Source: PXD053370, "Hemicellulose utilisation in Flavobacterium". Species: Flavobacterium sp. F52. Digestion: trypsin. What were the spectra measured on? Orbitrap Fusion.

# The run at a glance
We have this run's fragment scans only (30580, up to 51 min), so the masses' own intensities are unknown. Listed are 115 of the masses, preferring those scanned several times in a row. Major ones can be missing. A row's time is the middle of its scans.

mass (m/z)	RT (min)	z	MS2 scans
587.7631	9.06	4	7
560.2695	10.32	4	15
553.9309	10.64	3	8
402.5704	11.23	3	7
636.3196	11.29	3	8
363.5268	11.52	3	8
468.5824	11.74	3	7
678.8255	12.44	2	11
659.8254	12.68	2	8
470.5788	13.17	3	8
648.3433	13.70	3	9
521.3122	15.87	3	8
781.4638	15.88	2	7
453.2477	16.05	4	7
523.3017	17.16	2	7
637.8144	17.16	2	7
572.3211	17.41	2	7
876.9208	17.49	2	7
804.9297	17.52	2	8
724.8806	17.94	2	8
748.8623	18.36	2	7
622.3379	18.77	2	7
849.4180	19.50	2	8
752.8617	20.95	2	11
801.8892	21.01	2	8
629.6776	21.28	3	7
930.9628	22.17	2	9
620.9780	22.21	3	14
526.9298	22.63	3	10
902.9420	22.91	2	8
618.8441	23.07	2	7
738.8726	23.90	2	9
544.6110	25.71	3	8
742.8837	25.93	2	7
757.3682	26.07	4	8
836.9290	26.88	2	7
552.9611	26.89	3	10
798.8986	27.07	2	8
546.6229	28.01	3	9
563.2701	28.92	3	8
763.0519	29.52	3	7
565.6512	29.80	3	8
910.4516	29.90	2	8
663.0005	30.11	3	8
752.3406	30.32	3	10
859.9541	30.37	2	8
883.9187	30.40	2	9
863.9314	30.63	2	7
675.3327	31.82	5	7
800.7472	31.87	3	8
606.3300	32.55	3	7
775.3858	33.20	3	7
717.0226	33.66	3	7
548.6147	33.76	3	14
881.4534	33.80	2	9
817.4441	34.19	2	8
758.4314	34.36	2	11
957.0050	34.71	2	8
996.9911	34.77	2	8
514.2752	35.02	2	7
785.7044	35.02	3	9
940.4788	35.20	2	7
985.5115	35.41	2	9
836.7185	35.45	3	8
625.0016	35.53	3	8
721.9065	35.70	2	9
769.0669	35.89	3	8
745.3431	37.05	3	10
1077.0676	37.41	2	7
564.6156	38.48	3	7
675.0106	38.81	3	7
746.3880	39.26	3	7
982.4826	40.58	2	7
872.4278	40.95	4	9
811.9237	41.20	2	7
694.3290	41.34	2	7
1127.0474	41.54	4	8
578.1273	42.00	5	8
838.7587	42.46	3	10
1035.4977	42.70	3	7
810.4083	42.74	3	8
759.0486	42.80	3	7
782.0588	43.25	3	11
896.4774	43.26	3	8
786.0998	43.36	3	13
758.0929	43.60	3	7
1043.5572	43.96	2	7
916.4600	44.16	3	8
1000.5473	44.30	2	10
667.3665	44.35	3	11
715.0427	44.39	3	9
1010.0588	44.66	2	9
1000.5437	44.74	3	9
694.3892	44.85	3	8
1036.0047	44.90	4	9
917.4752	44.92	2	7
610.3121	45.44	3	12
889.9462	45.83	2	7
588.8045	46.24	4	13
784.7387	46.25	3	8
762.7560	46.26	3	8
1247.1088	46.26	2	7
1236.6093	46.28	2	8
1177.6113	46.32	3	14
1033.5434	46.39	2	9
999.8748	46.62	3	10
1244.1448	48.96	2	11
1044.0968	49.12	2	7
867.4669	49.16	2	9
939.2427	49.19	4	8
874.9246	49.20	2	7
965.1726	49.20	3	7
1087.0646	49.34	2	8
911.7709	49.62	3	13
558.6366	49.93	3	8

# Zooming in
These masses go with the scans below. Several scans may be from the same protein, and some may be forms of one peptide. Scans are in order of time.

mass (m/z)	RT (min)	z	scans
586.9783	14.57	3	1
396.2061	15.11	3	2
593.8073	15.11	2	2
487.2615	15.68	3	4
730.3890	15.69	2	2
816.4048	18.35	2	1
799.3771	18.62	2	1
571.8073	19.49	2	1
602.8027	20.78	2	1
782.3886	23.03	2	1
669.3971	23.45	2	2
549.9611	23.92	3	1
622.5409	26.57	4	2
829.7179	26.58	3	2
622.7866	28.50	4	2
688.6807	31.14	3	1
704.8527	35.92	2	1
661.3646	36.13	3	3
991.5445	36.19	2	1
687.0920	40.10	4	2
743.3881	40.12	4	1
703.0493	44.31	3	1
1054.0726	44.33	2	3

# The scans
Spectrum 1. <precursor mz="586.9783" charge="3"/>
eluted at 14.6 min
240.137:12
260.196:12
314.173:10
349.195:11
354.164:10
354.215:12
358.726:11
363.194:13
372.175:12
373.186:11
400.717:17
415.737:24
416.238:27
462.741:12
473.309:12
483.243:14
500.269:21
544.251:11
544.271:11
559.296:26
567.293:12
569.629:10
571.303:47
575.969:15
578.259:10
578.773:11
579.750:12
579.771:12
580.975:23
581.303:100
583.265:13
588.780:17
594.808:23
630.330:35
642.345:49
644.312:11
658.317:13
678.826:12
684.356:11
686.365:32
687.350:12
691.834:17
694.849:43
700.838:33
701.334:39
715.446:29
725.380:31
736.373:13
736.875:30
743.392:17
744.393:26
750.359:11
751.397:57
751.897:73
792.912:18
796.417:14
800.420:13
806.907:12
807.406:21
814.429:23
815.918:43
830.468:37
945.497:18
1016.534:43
Marked peaks: y2 +LK at 260.196; y4 +NV at 473.309; y6 +KN at 715.446; y7 +D at 830.468; y7^2 at 415.737; y8 +D at 945.497; y9 +A at 1016.534; y10^2 +T at 559.296; y11^2 +A at 594.808; y12^2 +A at 630.330; y13^2 +E at 694.849; y14^2 +I at 751.397; y15^2 +E at 815.918; b4 at 500.269; b5 +A at 571.303; b6 +A at 642.345; b7 +T at 743.392; b8 +A at 814.429; b13^2 at 700.838; b14^2 +V at 750.359; b15^2 +L at 806.907; y15-NH3^2 at 807.406; b2-H2O at 240.137; b4-NH3 at 483.243; b7-H2O at 725.380; b7-H2O^2 at 363.194; b8-H2O at 796.417; b13-H2O^2 at 691.834; prec-H2O^3 at 580.975; prec-NH3^3 at 581.303; int EIE-H2O at 354.164; int EIE at 372.175; b13^2 M+1 at 701.334; y14^2 M+1 at 751.897
Best hit: KEIEAATADDKNNVLK 0.99
Source protein: Glycine dehydrogenase (decarboxylating) (gcvP, A0A444VWM7, Flavobacterium anhuiense)

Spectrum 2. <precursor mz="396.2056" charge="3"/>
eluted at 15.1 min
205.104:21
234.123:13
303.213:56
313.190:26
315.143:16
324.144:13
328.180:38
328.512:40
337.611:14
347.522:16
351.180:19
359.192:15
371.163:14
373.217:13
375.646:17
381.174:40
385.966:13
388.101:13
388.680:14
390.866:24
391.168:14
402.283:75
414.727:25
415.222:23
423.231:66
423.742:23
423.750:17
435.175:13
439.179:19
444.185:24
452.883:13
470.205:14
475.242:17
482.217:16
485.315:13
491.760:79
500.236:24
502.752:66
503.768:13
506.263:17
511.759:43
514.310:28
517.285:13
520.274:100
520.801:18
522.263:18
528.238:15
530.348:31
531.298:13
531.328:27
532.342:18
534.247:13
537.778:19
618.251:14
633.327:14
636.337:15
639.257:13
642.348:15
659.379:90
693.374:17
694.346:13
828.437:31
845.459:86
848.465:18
Marked peaks: y2 +KR at 303.213; y3 +V at 402.283; y4 +Q at 530.348; y5 +E at 659.379; y6 +W at 845.459; y6^2 at 423.231; y7^2 +H at 491.760; y7^3 at 328.180; y8^2 +G at 520.274; b4 at 528.238; y5-NH3 at 642.348; y6-NH3 at 828.437; y6-NH3^2 at 414.727; y8-NH3^2 at 511.759; b3-H2O at 324.144; b5-H2O at 639.257; a4 at 500.236; int WEQ at 444.185; y7^3 M+1 at 328.512
Best hit: FGHWEQVKR 0.99
Source protein: Long-chain-fatty-acid--CoA ligase FadD15 (BB050_02863, A0AAC9D5S0, Flavobacterium anhuiense)

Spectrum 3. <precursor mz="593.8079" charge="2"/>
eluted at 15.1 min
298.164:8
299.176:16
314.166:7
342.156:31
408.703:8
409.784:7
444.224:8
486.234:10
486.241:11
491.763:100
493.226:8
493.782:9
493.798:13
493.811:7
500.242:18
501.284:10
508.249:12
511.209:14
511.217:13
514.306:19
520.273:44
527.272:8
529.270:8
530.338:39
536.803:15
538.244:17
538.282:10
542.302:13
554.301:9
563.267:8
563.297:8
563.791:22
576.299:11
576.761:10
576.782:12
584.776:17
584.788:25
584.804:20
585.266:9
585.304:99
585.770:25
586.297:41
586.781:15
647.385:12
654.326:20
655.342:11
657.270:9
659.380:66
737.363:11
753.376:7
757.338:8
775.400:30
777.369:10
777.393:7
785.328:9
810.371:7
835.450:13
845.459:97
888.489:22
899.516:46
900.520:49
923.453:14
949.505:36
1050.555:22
Same neutral mass as scan 2, at another charge and at about the same time. Recurring here: scan 2's y4, y5, y6, y7^2 and y8^2.
Marked peaks: y4 at 530.338; y5 +E at 659.380; y6 +W at 845.459; y7^2 +H at 491.763; y8^2 +G at 520.273; b3 +FGH at 342.156; b5 +WE at 657.270; b6 +Q at 785.328; a6 at 757.338; prec-H2O^2 at 584.804
Best hit: FGHWEQVKR 0.99
Source protein: Long-chain-fatty-acid--CoA ligase FadD15 (BB050_02863, A0AAC9D5S0, Flavobacterium anhuiense)

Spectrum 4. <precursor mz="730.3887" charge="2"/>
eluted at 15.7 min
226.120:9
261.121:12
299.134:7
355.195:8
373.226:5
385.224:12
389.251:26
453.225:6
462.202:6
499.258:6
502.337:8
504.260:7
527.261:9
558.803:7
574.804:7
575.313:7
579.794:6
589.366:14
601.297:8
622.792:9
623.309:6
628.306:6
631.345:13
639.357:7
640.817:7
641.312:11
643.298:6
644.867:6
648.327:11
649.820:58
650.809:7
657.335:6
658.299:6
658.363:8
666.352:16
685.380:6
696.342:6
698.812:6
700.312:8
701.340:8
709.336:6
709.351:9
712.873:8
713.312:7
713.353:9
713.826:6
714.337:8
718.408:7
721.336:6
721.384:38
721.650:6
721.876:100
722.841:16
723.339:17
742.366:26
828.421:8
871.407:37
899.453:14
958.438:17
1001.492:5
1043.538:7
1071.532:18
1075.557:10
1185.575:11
Marked peaks: y3 +NKK at 389.251; y4 +I at 502.337; y5 +S at 589.366; y6 +E at 718.408; y9 +EEV at 1075.557; b3 +RID at 385.224; b5 +EE at 643.298; b6 +V at 742.366; b7 +E at 871.407; b8 +S at 958.438; b9 +I at 1071.532; b10 +N at 1185.575; b11^2 +K at 657.335; b9-H2O^2 at 527.261; b11-H2O^2 at 648.327; a9 at 1043.538; prec-H2O^2 at 721.384; prec-NH3^2 at 721.876
Best hit: RIDEEVESINKK 0.99
Source protein: Long-chain-fatty-acid--CoA ligase FadD15 (BB050_02863, A0AAC9D5S0, Flavobacterium anhuiense)

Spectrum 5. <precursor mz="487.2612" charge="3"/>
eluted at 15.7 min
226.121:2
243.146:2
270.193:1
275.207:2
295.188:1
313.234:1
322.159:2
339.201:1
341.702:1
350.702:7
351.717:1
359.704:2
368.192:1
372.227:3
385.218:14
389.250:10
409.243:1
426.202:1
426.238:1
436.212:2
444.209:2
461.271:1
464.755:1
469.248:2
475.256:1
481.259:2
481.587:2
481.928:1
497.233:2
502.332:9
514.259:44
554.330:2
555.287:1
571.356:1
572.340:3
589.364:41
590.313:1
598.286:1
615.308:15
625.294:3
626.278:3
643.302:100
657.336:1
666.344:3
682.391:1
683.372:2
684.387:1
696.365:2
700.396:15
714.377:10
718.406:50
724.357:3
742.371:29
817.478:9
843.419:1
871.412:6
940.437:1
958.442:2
The same neutral mass as scan 4, in a different charge state and at about the same time. The peaks in common include scan 4's b6, b7, b8, b11^2, y3, y4, y5 and y6.
Marked peaks: y2 +KK at 275.207; y3 +N at 389.250; y4 +I at 502.332; y5 +S at 589.364; y5^2 at 295.188; y6 +E at 718.406; y6^2 at 359.704; y7 +V at 817.478; y7^2 at 409.243; b2 +RI at 270.193; b3 +D at 385.218; b4 +E at 514.259; b5 +E at 643.302; b5^2 at 322.159; b6 +V at 742.371; b7 +E at 871.412; b7^2 at 436.212; b8 +S at 958.442; b11^2 +INK at 657.336; y3-NH3 at 372.227; y5-H2O at 571.356; y5-NH3 at 572.340; y6-H2O at 700.396; y6-H2O^2 at 350.702; y8-H2O^2 at 464.755; b3-NH3 at 368.192; b4-NH3 at 497.233; b5-H2O at 625.294; b5-NH3 at 626.278; b6-H2O at 724.357; b8-H2O at 940.437; a5 at 615.308; a6 at 714.377; a7 at 843.419; prec-H2O^3 at 481.259; prec-NH3^3 at 481.587; int NK at 243.146; int ESIN at 444.209
Best hit: RIDEEVESINKK 0.99
Source protein: Long-chain-fatty-acid--CoA ligase FadD15 (BB050_02863, A0AAC9D5S0, Flavobacterium anhuiense)

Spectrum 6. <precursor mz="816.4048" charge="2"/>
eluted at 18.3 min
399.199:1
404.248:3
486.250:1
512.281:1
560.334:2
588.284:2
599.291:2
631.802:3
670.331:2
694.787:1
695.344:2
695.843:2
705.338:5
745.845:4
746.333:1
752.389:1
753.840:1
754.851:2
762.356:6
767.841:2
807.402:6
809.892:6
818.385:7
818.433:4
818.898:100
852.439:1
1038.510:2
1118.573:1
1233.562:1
Marked peaks: y10 at 1118.573; y13^2 +EAA at 695.344; prec-H2O^2 at 807.402; y13^2 M+1 at 695.843
Best hit: EIEAATADDKN(deam)NVLK 0.20 or EIEAATADDKNN(deam)VLK 0.20 or something else 0.60
The fragments leave the site open.
Source protein: Glycine dehydrogenase (decarboxylating) (gcvP, A0A444VWM7, Flavobacterium anhuiense), if the peptide is right

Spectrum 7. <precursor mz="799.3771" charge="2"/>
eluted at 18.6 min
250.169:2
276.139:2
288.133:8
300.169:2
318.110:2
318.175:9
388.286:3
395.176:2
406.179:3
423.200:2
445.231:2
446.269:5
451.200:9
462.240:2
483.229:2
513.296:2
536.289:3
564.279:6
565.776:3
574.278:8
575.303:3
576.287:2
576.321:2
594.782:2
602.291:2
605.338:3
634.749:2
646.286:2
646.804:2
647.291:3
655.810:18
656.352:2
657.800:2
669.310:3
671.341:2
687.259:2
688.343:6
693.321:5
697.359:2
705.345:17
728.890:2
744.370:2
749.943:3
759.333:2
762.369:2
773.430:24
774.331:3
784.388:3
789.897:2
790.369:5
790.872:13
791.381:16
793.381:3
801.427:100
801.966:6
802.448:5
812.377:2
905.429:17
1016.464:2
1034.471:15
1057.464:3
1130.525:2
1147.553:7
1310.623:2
Marked peaks: y3 +GNK at 318.175; y4 +K at 446.269; y5 +E at 575.303; y7 +TD at 791.381; y8 +N at 905.429; y9 +E at 1034.471; y10 +L at 1147.553; y10^2 at 574.278; y11 +Y at 1310.623; y11^2 at 655.810; y12^2 +V at 705.345; b3 +GMV at 288.133; b4 +Y at 451.200; b5 +L at 564.279; b6 +E at 693.321; b12^2 at 669.310; y9-H2O at 1016.464; y10-NH3 at 1130.525; y10-NH3^2 at 565.776; y11-H2O^2 at 646.804; y11-NH3^2 at 647.291; a4 at 423.200; a5 at 536.289; prec-H2O^2 at 790.369; prec-NH3^2 at 790.872
Best hit: GMVYLENTDEKGNK 0.99

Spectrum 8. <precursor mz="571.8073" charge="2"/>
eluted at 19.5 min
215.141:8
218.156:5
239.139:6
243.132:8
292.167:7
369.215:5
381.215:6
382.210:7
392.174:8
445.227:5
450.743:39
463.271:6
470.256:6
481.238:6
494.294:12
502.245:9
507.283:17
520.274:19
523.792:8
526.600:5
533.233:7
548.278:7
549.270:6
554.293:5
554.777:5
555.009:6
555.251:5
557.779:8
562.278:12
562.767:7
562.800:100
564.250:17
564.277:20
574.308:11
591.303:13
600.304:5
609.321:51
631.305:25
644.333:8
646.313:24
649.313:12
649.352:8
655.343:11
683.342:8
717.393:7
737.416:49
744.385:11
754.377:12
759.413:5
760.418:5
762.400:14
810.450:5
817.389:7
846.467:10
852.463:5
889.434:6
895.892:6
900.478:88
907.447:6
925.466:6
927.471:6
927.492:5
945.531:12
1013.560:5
Marked peaks: y3 +YAK at 381.215; y4 +L at 494.294; y5 +D at 609.321; y6 +K at 737.416; y6^2 at 369.215; y7 +Y at 900.478; y7^2 at 450.743; y8 +I at 1013.560; y8^2 at 507.283; b2 +EI at 243.132; b5 +YKD at 649.313; b6 +L at 762.400; b7 +Y at 925.466; y4-NH3^2 at 239.139; b5-H2O at 631.305; b6-H2O at 744.385; b7-H2O at 907.447; a2 at 215.141; prec-H2O^2 at 562.800; int IYKD at 520.274
Best hit: EIYKDLYAK 0.99
Source protein: Long-chain-fatty-acid--CoA ligase FadD15 (BB050_02863, A0AAC9D5S0, Flavobacterium anhuiense)

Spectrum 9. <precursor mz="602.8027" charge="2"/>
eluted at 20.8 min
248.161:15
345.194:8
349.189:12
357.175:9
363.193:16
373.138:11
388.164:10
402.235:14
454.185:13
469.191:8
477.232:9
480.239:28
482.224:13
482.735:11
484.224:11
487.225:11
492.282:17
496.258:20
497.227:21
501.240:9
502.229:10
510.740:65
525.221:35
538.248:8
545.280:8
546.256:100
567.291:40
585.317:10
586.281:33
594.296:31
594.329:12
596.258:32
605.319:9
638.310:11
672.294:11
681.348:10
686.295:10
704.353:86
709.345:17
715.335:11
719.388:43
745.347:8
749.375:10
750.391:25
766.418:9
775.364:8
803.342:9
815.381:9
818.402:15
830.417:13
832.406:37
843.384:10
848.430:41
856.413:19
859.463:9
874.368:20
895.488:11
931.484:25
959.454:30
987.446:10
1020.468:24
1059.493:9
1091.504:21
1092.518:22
Marked peaks: y3 +MAK at 349.189; y4 +F at 496.258; y5 +A at 567.291; y6 +H at 704.353; y7 +Q at 832.406; y8^2 +M at 482.224; y9 +G at 1020.468; y9^2 at 510.740; y10 +A at 1091.504; y10^2 at 546.256; b5 at 501.240; b6 +H at 638.310; b7 +A at 709.345; b8 +F at 856.413; b9 +M at 987.446; y7-NH3 at 815.381; y9-NH3^2 at 502.229; b5-NH3 at 484.224; a7 at 681.348; a9 at 959.454; prec-NH3^2 at 594.296; int AGMQ at 388.164; int GMQH at 454.185
Best hit: IAGMQHAFMAK 0.99
Source protein: Multidrug export protein EmrB (emrB, A0AAC9D2V6, Flavobacterium anhuiense)

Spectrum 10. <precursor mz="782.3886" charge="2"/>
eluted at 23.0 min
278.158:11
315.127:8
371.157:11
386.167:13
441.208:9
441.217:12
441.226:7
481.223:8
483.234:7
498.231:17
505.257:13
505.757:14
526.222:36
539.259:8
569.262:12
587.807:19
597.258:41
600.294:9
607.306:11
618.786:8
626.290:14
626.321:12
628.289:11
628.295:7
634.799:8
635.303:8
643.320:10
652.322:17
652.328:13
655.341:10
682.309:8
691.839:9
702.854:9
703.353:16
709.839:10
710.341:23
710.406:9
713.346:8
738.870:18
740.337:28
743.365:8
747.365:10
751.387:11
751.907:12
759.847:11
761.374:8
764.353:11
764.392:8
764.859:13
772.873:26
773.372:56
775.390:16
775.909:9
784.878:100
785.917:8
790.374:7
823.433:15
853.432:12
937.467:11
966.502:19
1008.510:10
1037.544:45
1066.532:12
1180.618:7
Marked peaks: y2 +MK at 278.158; y3 +Y at 441.217; y5 +AN at 626.290; y6 +N at 740.337; y7 +L at 853.432; y8 +I at 966.502; y9 +A at 1037.544; y10^2 +H at 587.807; y11^2 +E at 652.328; y12^2 +T at 702.854; b5 at 526.222; b6 +A at 597.258; b7 +I at 710.341; b8 +L at 823.433; b9 +N at 937.467; b10 +A at 1008.510; b12^2 +NY at 643.320; b4-H2O at 371.157; b12-NH3^2 at 634.799; a5 at 498.231; prec-H2O^2 at 772.873; prec-NH3^2 at 773.372; b12-NH3^2 M+1 at 635.303; y12^2 M+1 at 703.353
Best hit: SATEHAILNANYMK selected as M+1 0.90

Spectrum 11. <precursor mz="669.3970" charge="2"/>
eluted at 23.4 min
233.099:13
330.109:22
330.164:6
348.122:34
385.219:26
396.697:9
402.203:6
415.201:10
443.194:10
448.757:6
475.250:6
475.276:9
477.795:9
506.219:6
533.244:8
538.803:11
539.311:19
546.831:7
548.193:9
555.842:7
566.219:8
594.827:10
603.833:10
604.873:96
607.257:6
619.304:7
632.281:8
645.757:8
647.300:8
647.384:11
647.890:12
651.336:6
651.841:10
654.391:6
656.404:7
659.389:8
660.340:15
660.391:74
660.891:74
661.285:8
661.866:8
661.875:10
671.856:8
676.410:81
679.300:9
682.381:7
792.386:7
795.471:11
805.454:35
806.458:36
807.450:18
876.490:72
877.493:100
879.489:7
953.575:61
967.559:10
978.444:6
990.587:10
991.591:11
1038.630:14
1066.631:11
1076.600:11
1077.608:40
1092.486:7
Marked peaks: y6 at 656.404; y9 +PTV at 953.575; y11^2 +VR at 604.873; b3 +EVR at 385.219; b6 +PTV at 682.381; b7 +I at 795.471; b8^2 +T at 448.757; b9 +A at 967.559; b10 +V at 1066.631; y10-NH3^2 at 546.831; b8-NH3 at 879.489; b9-H2O^2 at 475.276; a6 at 654.391; a10 at 1038.630; prec-H2O^2 at 660.391; prec-NH3^2 at 660.891
Best hit: EVRPTVITAVPR 0.99
Source protein: Long-chain-fatty-acid--CoA ligase FadD15 (BB050_02863, A0AAC9D5S0, Flavobacterium anhuiense)
Probable co-eluting peptide: MESIAEPYIKR [z=2] - b3 at 348.122; b6 at 661.285; y5 at 676.410; y6 at 805.454; y7 at 876.490; y9 at 1076.600

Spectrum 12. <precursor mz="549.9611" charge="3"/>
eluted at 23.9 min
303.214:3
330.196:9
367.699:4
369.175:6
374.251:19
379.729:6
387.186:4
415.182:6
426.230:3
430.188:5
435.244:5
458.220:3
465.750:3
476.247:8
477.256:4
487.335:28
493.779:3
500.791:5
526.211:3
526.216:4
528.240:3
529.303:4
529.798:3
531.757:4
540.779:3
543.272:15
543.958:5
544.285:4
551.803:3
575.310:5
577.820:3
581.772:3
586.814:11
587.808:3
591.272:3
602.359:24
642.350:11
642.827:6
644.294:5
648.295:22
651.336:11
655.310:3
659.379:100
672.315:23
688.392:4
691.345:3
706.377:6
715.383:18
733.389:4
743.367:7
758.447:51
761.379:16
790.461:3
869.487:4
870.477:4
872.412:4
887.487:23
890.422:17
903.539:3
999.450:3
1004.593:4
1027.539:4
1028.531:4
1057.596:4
Marked peaks: y2 +KR at 303.214; y3 +A at 374.251; y4 +I at 487.335; y5 +D at 602.359; y6 +G at 659.379; y6^2 at 330.196; y7 +V at 758.447; y7^2 at 379.729; y8 +E at 887.487; y9^2 +I at 500.791; y10 +G at 1057.596; y10^2 at 529.303; y11^2 +N(deam) at 586.814; y12^2 +E at 651.336; y13^2 +K at 715.383; y13^3 at 477.256; b4 at 476.247; b5 +N(deam) at 591.272; b6 +G at 648.295; b7 +I at 761.379; b8 +E at 890.422; y6-NH3 at 642.350; y8-H2O at 869.487; y8-NH3 at 870.477; y8-H2O^2 at 435.244; y12-NH3^2 at 642.827; y13-H2O^2 at 706.377; b7-H2O at 743.367; b8-H2O at 872.412; a7 at 733.389; prec-H2O^3 at 543.958; prec-NH3^3 at 544.285; int EN(deam)GI at 415.182; int KEN(deam)G at 430.188
Best hit: AFKEN(deam)GIEVGDIAKR 0.99
Source protein: Glycine dehydrogenase (decarboxylating) (gcvP, A0A444VWM7, Flavobacterium anhuiense)

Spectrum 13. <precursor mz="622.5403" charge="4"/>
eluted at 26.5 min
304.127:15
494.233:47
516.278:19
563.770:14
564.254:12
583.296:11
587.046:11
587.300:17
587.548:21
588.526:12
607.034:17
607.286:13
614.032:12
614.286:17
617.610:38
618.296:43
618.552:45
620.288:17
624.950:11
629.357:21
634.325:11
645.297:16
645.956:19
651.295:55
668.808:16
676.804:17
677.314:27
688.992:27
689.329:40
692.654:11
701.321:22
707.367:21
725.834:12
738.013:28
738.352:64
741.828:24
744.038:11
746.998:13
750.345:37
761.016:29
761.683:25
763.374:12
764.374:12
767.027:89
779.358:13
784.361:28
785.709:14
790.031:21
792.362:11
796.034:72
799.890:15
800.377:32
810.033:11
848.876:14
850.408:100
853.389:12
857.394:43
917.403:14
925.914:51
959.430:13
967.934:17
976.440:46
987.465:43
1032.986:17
Marked peaks: y5 at 634.325; y6 +E at 763.374; y7 +S at 850.408; y8 +H at 987.465; y8^2 at 494.233; y11^2 +NNH at 676.804; y12^2 +F at 750.345; y13^2 +V at 799.890; y14^2 +D at 857.394; y15^2 +H at 925.914; y15^3 at 617.610; y16^2 +T at 976.440; y16^3 at 651.295; y17^2 +L at 1032.986; y17^3 at 688.992; y18^3 +F at 738.013; y19^3 +S at 767.027; y20^3 +S at 796.034; y14-NH3^2 at 848.876; y15-NH3^2 at 917.403; y16-NH3^2 at 967.934; b13-H2O^2 at 741.828; prec-NH3^4 at 618.296; prec-NH3^4 M+1 at 618.552; y17^3 M+1 at 689.329; y18^3 M+1 at 738.352
Best hit: TSSFLTHDVFNNHHSESQLMR 0.99
Source protein: Glycine dehydrogenase (decarboxylating) (gcvP, A0A444VWM7, Flavobacterium anhuiense)

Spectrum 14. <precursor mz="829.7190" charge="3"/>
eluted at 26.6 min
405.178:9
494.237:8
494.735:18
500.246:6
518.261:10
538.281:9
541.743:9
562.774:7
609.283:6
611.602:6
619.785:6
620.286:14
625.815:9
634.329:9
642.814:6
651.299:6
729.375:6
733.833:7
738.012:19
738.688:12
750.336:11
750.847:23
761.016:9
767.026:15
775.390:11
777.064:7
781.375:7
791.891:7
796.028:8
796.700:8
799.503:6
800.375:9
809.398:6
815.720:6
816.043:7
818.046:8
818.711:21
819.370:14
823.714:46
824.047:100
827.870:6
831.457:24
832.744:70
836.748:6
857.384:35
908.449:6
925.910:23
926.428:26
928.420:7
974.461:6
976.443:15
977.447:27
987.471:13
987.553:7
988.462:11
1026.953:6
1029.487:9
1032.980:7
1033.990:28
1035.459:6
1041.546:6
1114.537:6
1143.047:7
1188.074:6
The same neutral mass as scan 13, in a different charge state and at about the same time. Shared peaks include that scan's y12^2, y14^2, y15^2, y16^2, y17^2, y18^3, y19^3 and y20^3.
Marked peaks: y5 at 634.329; y8 +HSE at 987.471; y8^2 at 494.237; y9^2 +H at 562.774; y10^2 +N at 619.785; y12^2 +FN at 750.336; y14^2 +DV at 857.384; y15^2 +H at 925.910; y16^2 +T at 976.443; y17^2 +L at 1032.980; y18^3 +F at 738.012; y19^3 +S at 767.026; y20^3 +S at 796.028; b9 at 988.462; b9^2 at 494.735; b13^2 at 750.847; b14^2 +H at 819.370; b4-H2O at 405.178; b5-H2O at 518.261; prec-H2O^3 at 823.714; prec-NH3^3 at 824.047
Best hit: TSSFLTHDVFNNHHSESQLMR 0.99
Source protein: Glycine dehydrogenase (decarboxylating) (gcvP, A0A444VWM7, Flavobacterium anhuiense)

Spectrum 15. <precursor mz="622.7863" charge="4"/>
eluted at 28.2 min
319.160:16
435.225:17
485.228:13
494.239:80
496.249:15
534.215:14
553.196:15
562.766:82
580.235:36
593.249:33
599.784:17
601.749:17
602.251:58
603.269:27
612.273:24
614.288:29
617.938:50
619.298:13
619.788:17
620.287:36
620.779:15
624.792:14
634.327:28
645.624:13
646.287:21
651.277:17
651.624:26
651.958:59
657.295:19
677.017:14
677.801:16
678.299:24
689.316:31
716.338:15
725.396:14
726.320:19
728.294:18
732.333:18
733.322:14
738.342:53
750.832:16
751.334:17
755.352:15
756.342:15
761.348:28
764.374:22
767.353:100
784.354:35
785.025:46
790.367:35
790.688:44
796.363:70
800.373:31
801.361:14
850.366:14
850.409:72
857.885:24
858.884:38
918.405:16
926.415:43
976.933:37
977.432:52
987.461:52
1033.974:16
Relative to scan 14, the neutral mass is about 0.98 Da heavier. Shared peaks include scan 14's y5, y8, y8^2, y9^2 and y10^2. Moved by the same mass, divided by the ion's charge: scan 14's b13^2 to 751.334, y12^2 to 750.832, y14^2 to 857.885, y15^2 to 926.415, y16^2 to 976.933.
Marked peaks: y5 at 634.327; y7 +SE at 850.409; y8 +H at 987.461; y8^2 at 494.239; y9^2 +H at 562.766; y10^2 +N at 619.788; y12^2 +FN(deam) at 750.832; y13^2 +V at 800.373; y14^2 +D at 857.885; y15^2 +H at 926.415; y15^3 at 617.938; y16^2 +T at 976.933; y16^3 at 651.624; y17^3 +L at 689.316; y18^3 +F at 738.342; y19^3 +S at 767.353; y20^3 +S at 796.363; b13^2 at 751.334; y8-H2O^2 at 485.228; b6-H2O at 619.298; int SSFL at 435.225; y16^3 M+1 at 651.958; y16^2 M+1 at 977.432
Best hit: TSSFLTHDVFN(deam)NHHSESQLMR 0.80 or TSSFLTHDVFNN(deam)HHSESQLMR 0.15
The fragments leave the site open.
Source protein: Glycine dehydrogenase (decarboxylating) (gcvP, A0A444VWM7, Flavobacterium anhuiense)

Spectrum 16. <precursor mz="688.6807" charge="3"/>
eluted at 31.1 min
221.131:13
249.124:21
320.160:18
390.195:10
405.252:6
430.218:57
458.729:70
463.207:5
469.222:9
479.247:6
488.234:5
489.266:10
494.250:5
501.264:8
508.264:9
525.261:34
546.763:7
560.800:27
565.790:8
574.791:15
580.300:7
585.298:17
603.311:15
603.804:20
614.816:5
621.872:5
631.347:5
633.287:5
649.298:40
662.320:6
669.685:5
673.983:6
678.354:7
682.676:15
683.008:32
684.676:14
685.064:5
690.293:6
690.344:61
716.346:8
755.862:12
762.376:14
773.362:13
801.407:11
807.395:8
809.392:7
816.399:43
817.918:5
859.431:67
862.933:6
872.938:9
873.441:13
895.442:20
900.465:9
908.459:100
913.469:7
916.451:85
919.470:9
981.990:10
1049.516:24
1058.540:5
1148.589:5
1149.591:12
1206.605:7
Marked peaks: y3 +NEK at 390.195; y4 +V at 489.266; y5 +C(cam) at 649.298; y6 +I at 762.376; y7 +P at 859.431; y7^2 at 430.218; y8 +G at 916.451; y8^2 at 458.729; y9^2 +V at 508.264; y11^2 +PG at 585.298; y17^2 at 816.399; y18^2 +I at 872.938; y19^2 +A at 908.459; y20^2 +F at 981.990; b2 +TF at 249.124; b3 +A at 320.160; b10 at 895.442; b12 +PG at 1049.516; b12^2 at 525.261; b13 +V at 1148.589; b13^2 at 574.791; b14^2 +G at 603.311; y14-NH3^2 at 662.320; y15-H2O^2 at 690.344; y17-H2O^2 at 807.395; b13-H2O^2 at 565.790; a2 at 221.131; prec-H2O^3 at 682.676; prec-NH3^3 at 683.008; y18^2 M+1 at 873.441
Best hit: TFAIPHGGGGPGVGPIC(cam)VNEK 0.99
Source protein: Glycine dehydrogenase (decarboxylating) (gcvP, A0A444VWM7, Flavobacterium anhuiense)

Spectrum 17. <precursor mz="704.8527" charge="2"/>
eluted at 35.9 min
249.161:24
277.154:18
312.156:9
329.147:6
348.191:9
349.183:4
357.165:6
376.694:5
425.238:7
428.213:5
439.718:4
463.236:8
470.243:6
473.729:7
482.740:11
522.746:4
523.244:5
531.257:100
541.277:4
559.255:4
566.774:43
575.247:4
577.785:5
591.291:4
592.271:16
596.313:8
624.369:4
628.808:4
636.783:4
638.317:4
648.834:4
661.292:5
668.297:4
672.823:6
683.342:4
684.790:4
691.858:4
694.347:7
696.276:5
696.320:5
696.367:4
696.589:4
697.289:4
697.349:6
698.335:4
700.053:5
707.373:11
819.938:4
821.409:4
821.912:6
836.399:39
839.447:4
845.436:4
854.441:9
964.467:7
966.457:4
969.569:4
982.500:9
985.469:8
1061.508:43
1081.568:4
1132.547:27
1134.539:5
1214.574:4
Marked peaks: y4 at 463.236; y5 +E at 592.271; y7 +MI at 836.399; y8 +Q at 964.467; y8^2 at 482.740; y9 +P at 1061.508; y9^2 at 531.257; y10 +A at 1132.547; y10^2 at 566.774; b2 +YI at 277.154; b3 +A at 348.191; y5-NH3 at 575.247; y8-H2O^2 at 473.729; y9-NH3^2 at 522.746; a2 at 249.161; int IENA at 428.213; int PQMI at 470.243
Best hit: YIAPQMIENAMK 0.99
Source protein: Long-chain-fatty-acid--CoA ligase FadD15 (BB050_02863, A0AAC9D5S0, Flavobacterium anhuiense)

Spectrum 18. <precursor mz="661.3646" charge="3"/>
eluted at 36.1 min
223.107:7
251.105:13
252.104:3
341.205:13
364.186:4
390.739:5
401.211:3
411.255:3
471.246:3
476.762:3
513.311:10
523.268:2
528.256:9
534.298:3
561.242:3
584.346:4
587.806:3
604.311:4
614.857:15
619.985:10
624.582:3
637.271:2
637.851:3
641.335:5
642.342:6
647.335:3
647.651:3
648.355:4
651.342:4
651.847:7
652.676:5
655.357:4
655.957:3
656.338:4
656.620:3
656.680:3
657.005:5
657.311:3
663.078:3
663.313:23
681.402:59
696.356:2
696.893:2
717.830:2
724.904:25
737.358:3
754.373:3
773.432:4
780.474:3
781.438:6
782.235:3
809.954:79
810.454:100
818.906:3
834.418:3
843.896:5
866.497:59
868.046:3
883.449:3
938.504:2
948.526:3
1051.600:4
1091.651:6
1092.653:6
Marked peaks: y4 at 513.311; y5 +A at 584.346; y6 +P at 681.402; y6^2 at 341.205; y7 +V at 780.474; y7^2 at 390.739; y10 +PTI at 1091.651; y11^2 +H at 614.857; y13^2 +GY at 724.904; y14^2 +L at 781.438; y15^2 +G at 809.954; y16^2 +I at 866.497; b2 +SY at 251.105; b3 +I at 364.186; b5 +GL at 534.298; b7 +GY at 754.373; b12^2 at 651.342; b12-H2O^2 at 642.342; a2 at 223.107; prec-H2O^3 at 655.357; y15^2 M+1 at 810.454; y10 M+1 at 1092.653
Best hit: SYIGLGYHPTIVPAPIQR 0.99
Source protein: Glycine dehydrogenase (decarboxylating) (gcvP, A0A444VWM7, Flavobacterium anhuiense)

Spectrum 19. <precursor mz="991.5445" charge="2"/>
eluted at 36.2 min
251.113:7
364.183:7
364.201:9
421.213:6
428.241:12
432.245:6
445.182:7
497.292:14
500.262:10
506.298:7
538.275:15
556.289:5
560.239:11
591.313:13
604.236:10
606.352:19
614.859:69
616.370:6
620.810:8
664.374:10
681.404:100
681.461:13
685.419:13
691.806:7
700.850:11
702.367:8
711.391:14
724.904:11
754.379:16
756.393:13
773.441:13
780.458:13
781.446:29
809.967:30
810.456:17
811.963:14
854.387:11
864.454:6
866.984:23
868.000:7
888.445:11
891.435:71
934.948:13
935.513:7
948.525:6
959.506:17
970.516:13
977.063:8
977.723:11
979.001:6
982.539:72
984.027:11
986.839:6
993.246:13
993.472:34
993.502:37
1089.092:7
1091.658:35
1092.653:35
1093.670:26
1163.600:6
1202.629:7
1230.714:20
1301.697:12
The same neutral mass as scan 18, at another charge and at about the same time. Recurring here: that scan's b7, y6, y7, y10, y11^2, y13^2, y14^2 and y15^2.
Marked peaks: y6 at 681.404; y7 +V at 780.458; y10 +PTI at 1091.658; y11^2 +H at 614.859; y13^2 +GY at 724.904; y14^2 +L at 781.446; y15^2 +G at 809.967; b3 +SYI at 364.183; b4 +G at 421.213; b6 +LG at 591.313; b7 +Y at 754.379; b8 +H at 891.435; b11 +PTI at 1202.629; b12 +V at 1301.697; y6-NH3 at 664.374; y11-NH3^2 at 606.352; prec-H2O^2 at 982.539; y10 M+1 at 1092.653
Best hit: SYIGLGYHPTIVPAPIQR 0.90
Source protein: Glycine dehydrogenase (decarboxylating) (gcvP, A0A444VWM7, Flavobacterium anhuiense)

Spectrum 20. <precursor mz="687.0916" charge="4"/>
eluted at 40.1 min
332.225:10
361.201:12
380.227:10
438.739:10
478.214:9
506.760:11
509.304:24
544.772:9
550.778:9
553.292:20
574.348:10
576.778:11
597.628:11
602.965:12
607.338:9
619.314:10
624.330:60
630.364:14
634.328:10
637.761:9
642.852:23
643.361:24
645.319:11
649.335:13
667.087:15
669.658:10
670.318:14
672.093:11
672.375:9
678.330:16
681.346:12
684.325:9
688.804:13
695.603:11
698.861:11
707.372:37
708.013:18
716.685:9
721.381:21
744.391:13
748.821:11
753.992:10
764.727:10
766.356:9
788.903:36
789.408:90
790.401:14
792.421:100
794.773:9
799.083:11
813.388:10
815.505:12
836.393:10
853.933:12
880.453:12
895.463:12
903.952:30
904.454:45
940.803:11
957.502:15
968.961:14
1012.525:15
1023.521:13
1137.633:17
Marked peaks: y3 +GKK at 332.225; y5 +EL at 574.348; y7 +IQ at 815.505; y10 +ANH at 1137.633; y11^2 +F at 642.852; y12^2 +E at 707.372; y13^2 +Y at 788.903; y15^2 +TE at 903.952; y15^3 at 602.965; y18^3 +PAM(ox) at 708.013; b5 at 509.304; b6 +D at 624.330; b7 +P at 721.381; b8 +A at 792.421; y11-NH3^2 at 634.328; y12-NH3^2 at 698.861; y16-NH3^2 at 968.961; int PLNLD at 553.292; y15^2 M+1 at 904.454
Best hit: APLNLDPAM(ox)TEYEFANHIQELGKK 0.99
Source protein: Glycine dehydrogenase (decarboxylating) (gcvP, A0A444VWM7, Flavobacterium anhuiense)

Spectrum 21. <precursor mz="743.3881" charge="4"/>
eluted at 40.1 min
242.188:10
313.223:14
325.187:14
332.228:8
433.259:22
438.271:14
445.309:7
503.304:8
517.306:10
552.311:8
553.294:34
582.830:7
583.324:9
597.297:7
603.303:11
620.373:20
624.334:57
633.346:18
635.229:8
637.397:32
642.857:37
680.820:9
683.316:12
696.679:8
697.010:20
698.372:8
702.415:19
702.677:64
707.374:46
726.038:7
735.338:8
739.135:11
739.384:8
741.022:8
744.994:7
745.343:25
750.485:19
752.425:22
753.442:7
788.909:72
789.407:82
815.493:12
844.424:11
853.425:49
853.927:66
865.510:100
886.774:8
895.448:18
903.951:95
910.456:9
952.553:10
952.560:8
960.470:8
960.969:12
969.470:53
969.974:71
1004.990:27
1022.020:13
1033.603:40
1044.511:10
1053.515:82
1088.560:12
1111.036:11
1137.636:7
Relative to scan 20, this peptide measures about 225.19 Da heavier. Shared peaks include that scan's y3, y7, y10, y11^2, y12^2, y13^2 and y15^2.
Marked peaks: y3 +GKK at 332.228; y4 +L at 445.309; y6 +QE at 702.415; y7 +I at 815.493; y8 +H at 952.560; y10 +AN at 1137.636; y11^2 +F at 642.857; y12^2 +E at 707.374; y13^2 +Y at 788.909; y14^2 +E at 853.425; y15^2 +T at 903.951; y16^2 +M at 969.470; y17^2 +A at 1004.990; y18^2 +P at 1053.515; y18^3 at 702.677; y19^2 +D at 1111.036; y19^3 at 741.022; y23^3 at 886.774; y24^3 +A at 910.456; b2 +LK at 242.188; b3 +A at 313.223; b6 +PLN at 637.397; b7 +L at 750.485; b8 +D at 865.510; b8^2 at 433.259; b10 +PA at 1033.603; b10^2 at 517.306; b11^2 +M at 582.830; b12^2 +T at 633.346; y12-H2O^2 at 698.372; y14-H2O^2 at 844.424; y15-NH3^2 at 895.448; y16-H2O^2 at 960.470; y16-NH3^2 at 960.969; y18-H2O^2 at 1044.511; b6-NH3 at 620.373; b12-H2O^2 at 624.334; prec-NH3^4 at 739.135; int PLN at 325.187; int PLNL at 438.271; int PLNLD at 553.294; prec-NH3^4 M+1 at 739.384; y13^2 M+1 at 789.407; y14^2 M+1 at 853.927; y16^2 M+1 at 969.974
Best hit: LKAPLNLDPAMTEYEFANHIQELGKK 0.99
Source protein: Glycine dehydrogenase (decarboxylating) (gcvP, A0A444VWM7, Flavobacterium anhuiense)

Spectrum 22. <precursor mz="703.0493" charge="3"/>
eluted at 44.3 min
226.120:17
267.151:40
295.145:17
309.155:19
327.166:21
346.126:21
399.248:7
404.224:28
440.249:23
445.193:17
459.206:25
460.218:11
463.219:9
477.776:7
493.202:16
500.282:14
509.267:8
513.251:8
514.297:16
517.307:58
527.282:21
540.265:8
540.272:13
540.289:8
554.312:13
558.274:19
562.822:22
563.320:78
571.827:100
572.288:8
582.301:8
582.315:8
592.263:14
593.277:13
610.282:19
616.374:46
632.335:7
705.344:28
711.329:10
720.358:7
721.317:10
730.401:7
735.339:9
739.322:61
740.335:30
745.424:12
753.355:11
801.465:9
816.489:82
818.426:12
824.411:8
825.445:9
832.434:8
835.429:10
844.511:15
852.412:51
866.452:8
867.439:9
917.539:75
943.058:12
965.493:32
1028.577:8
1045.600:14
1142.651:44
Marked peaks: y3 +QTR at 404.224; y4 +L at 517.307; y5 +V at 616.374; y7 +LS at 816.489; y8 +T at 917.539; y9 +Q at 1045.600; y10 +P at 1142.651; y10^2 at 571.827; b2 +FF at 295.145; b5 +VSE at 610.282; b6 +E at 739.322; b7 +I at 852.412; b8 +L at 965.493; y4-NH3 at 500.282; y9-NH3 at 1028.577; y9-H2O^2 at 514.297; y10-H2O^2 at 562.822; y10-NH3^2 at 563.320; b6-H2O at 721.317; a2 at 267.151; a6 at 711.329; a7 at 824.411; int PQ at 226.120; int PQT-H2O at 309.155; int PQT at 327.166; int SEE at 346.126; int LPQT at 440.249; int VSEE at 445.193; int SEEI at 459.206; int FVSE at 463.219; int PQTLS at 527.282
Best hit: FFVSEEILPQTLSVLQTR 0.99
Source protein: Glycine dehydrogenase (decarboxylating) (gcvP, A0A444VWM7, Flavobacterium anhuiense)

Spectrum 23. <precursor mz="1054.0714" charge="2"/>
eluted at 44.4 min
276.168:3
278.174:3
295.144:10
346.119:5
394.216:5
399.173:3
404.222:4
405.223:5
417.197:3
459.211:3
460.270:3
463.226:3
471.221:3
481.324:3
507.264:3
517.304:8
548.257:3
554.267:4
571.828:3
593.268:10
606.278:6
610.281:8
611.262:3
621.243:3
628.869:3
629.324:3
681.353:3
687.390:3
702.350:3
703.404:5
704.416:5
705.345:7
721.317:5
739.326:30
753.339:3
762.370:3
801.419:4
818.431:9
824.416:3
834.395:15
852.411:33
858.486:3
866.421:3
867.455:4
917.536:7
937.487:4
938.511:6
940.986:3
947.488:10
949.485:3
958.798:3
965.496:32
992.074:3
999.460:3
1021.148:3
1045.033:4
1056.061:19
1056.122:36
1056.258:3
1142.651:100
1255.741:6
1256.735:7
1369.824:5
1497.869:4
The same neutral mass as scan 22, in a different charge state and at about the same time. Shared peaks include scan 22's b6, b7, b8, y3, y4, y8, y10 and y10^2.
Marked peaks: y2 +TR at 276.168; y3 +Q at 404.222; y4 +L at 517.304; y6 +SV at 703.404; y8 +TL at 917.536; y10 +PQ at 1142.651; y10^2 at 571.828; y11 +L at 1255.741; y13 +EI at 1497.869; b2 +FF at 295.144; b3 +V at 394.216; b5 +SE at 610.281; b6 +E at 739.326; b7 +I at 852.411; b8 +L at 965.496; b4-H2O at 463.226; b6-H2O at 721.317; b7-H2O at 834.395; b8-H2O at 947.488; a7 at 824.416; y11 M+1 at 1256.735
Best hit: FFVSEEILPQTLSVLQTR 0.99
Source protein: Glycine dehydrogenase (decarboxylating) (gcvP, A0A444VWM7, Flavobacterium anhuiense)

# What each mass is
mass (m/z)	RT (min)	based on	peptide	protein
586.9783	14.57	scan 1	KEIEAATADDKNNVLK	gcvP
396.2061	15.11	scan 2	FGHWEQVKR	Long-chain-fatty-acid--CoA ligase FadD15 (A0AAC9D5S0)
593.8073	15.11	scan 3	FGHWEQVKR	Long-chain-fatty-acid--CoA ligase FadD15 (A0AAC9D5S0)
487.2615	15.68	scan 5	RIDEEVESINKK	Long-chain-fatty-acid--CoA ligase FadD15 (A0AAC9D5S0)
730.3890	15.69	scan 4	RIDEEVESINKK	Long-chain-fatty-acid--CoA ligase FadD15 (A0AAC9D5S0)
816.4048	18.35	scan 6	EIEAATADDKN(deam)NVLK (only a guess)	gcvP, if the peptide is right
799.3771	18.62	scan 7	GMVYLENTDEKGNK	-
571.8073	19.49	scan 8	EIYKDLYAK	Long-chain-fatty-acid--CoA ligase FadD15 (A0AAC9D5S0)
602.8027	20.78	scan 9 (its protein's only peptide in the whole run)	IAGMQHAFMAK	emrB (rests on one peptide)
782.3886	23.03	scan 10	SATEHAILNANYMK selected as M+1	-
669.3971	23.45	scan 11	EVRPTVITAVPR	Long-chain-fatty-acid--CoA ligase FadD15 (A0AAC9D5S0)
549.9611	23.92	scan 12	AFKEN(deam)GIEVGDIAKR	gcvP
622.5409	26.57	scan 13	TSSFLTHDVFNNHHSESQLMR	gcvP
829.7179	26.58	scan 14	TSSFLTHDVFNNHHSESQLMR	gcvP
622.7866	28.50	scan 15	TSSFLTHDVFN(deam)NHHSESQLMR (site uncertain)	gcvP
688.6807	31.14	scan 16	TFAIPHGGGGPGVGPIC(cam)VNEK	gcvP
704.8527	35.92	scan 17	YIAPQMIENAMK	Long-chain-fatty-acid--CoA ligase FadD15 (A0AAC9D5S0)
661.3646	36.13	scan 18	SYIGLGYHPTIVPAPIQR	gcvP
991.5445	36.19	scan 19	SYIGLGYHPTIVPAPIQR	gcvP
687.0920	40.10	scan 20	APLNLDPAM(ox)TEYEFANHIQELGKK	gcvP
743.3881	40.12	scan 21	LKAPLNLDPAMTEYEFANHIQELGKK	gcvP
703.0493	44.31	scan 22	FFVSEEILPQTLSVLQTR	gcvP
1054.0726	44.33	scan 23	FFVSEEILPQTLSVLQTR	gcvP

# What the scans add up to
- Scans 1, 12, 13, 14, 15, 16, 18, 19, 20, 21, 22 and 23: 8 peptides of Glycine dehydrogenase (decarboxylating) (gcvP, A0A444VWM7, Flavobacterium anhuiense). These scans cover residues 44-69, 75-92, 169-186, 462-482, 701-721, 812-826 and 870-885 of its 949 residues. Scan 6 may belong here too.
- Scans 2, 3, 4, 5, 8, 11 and 17: 5 peptides of Long-chain-fatty-acid--CoA ligase FadD15 (BB050_02863, A0AAC9D5S0, Flavobacterium anhuiense). These scans cover residues 258-269, 464-475, 531-551 and 579-587 of its 592 residues.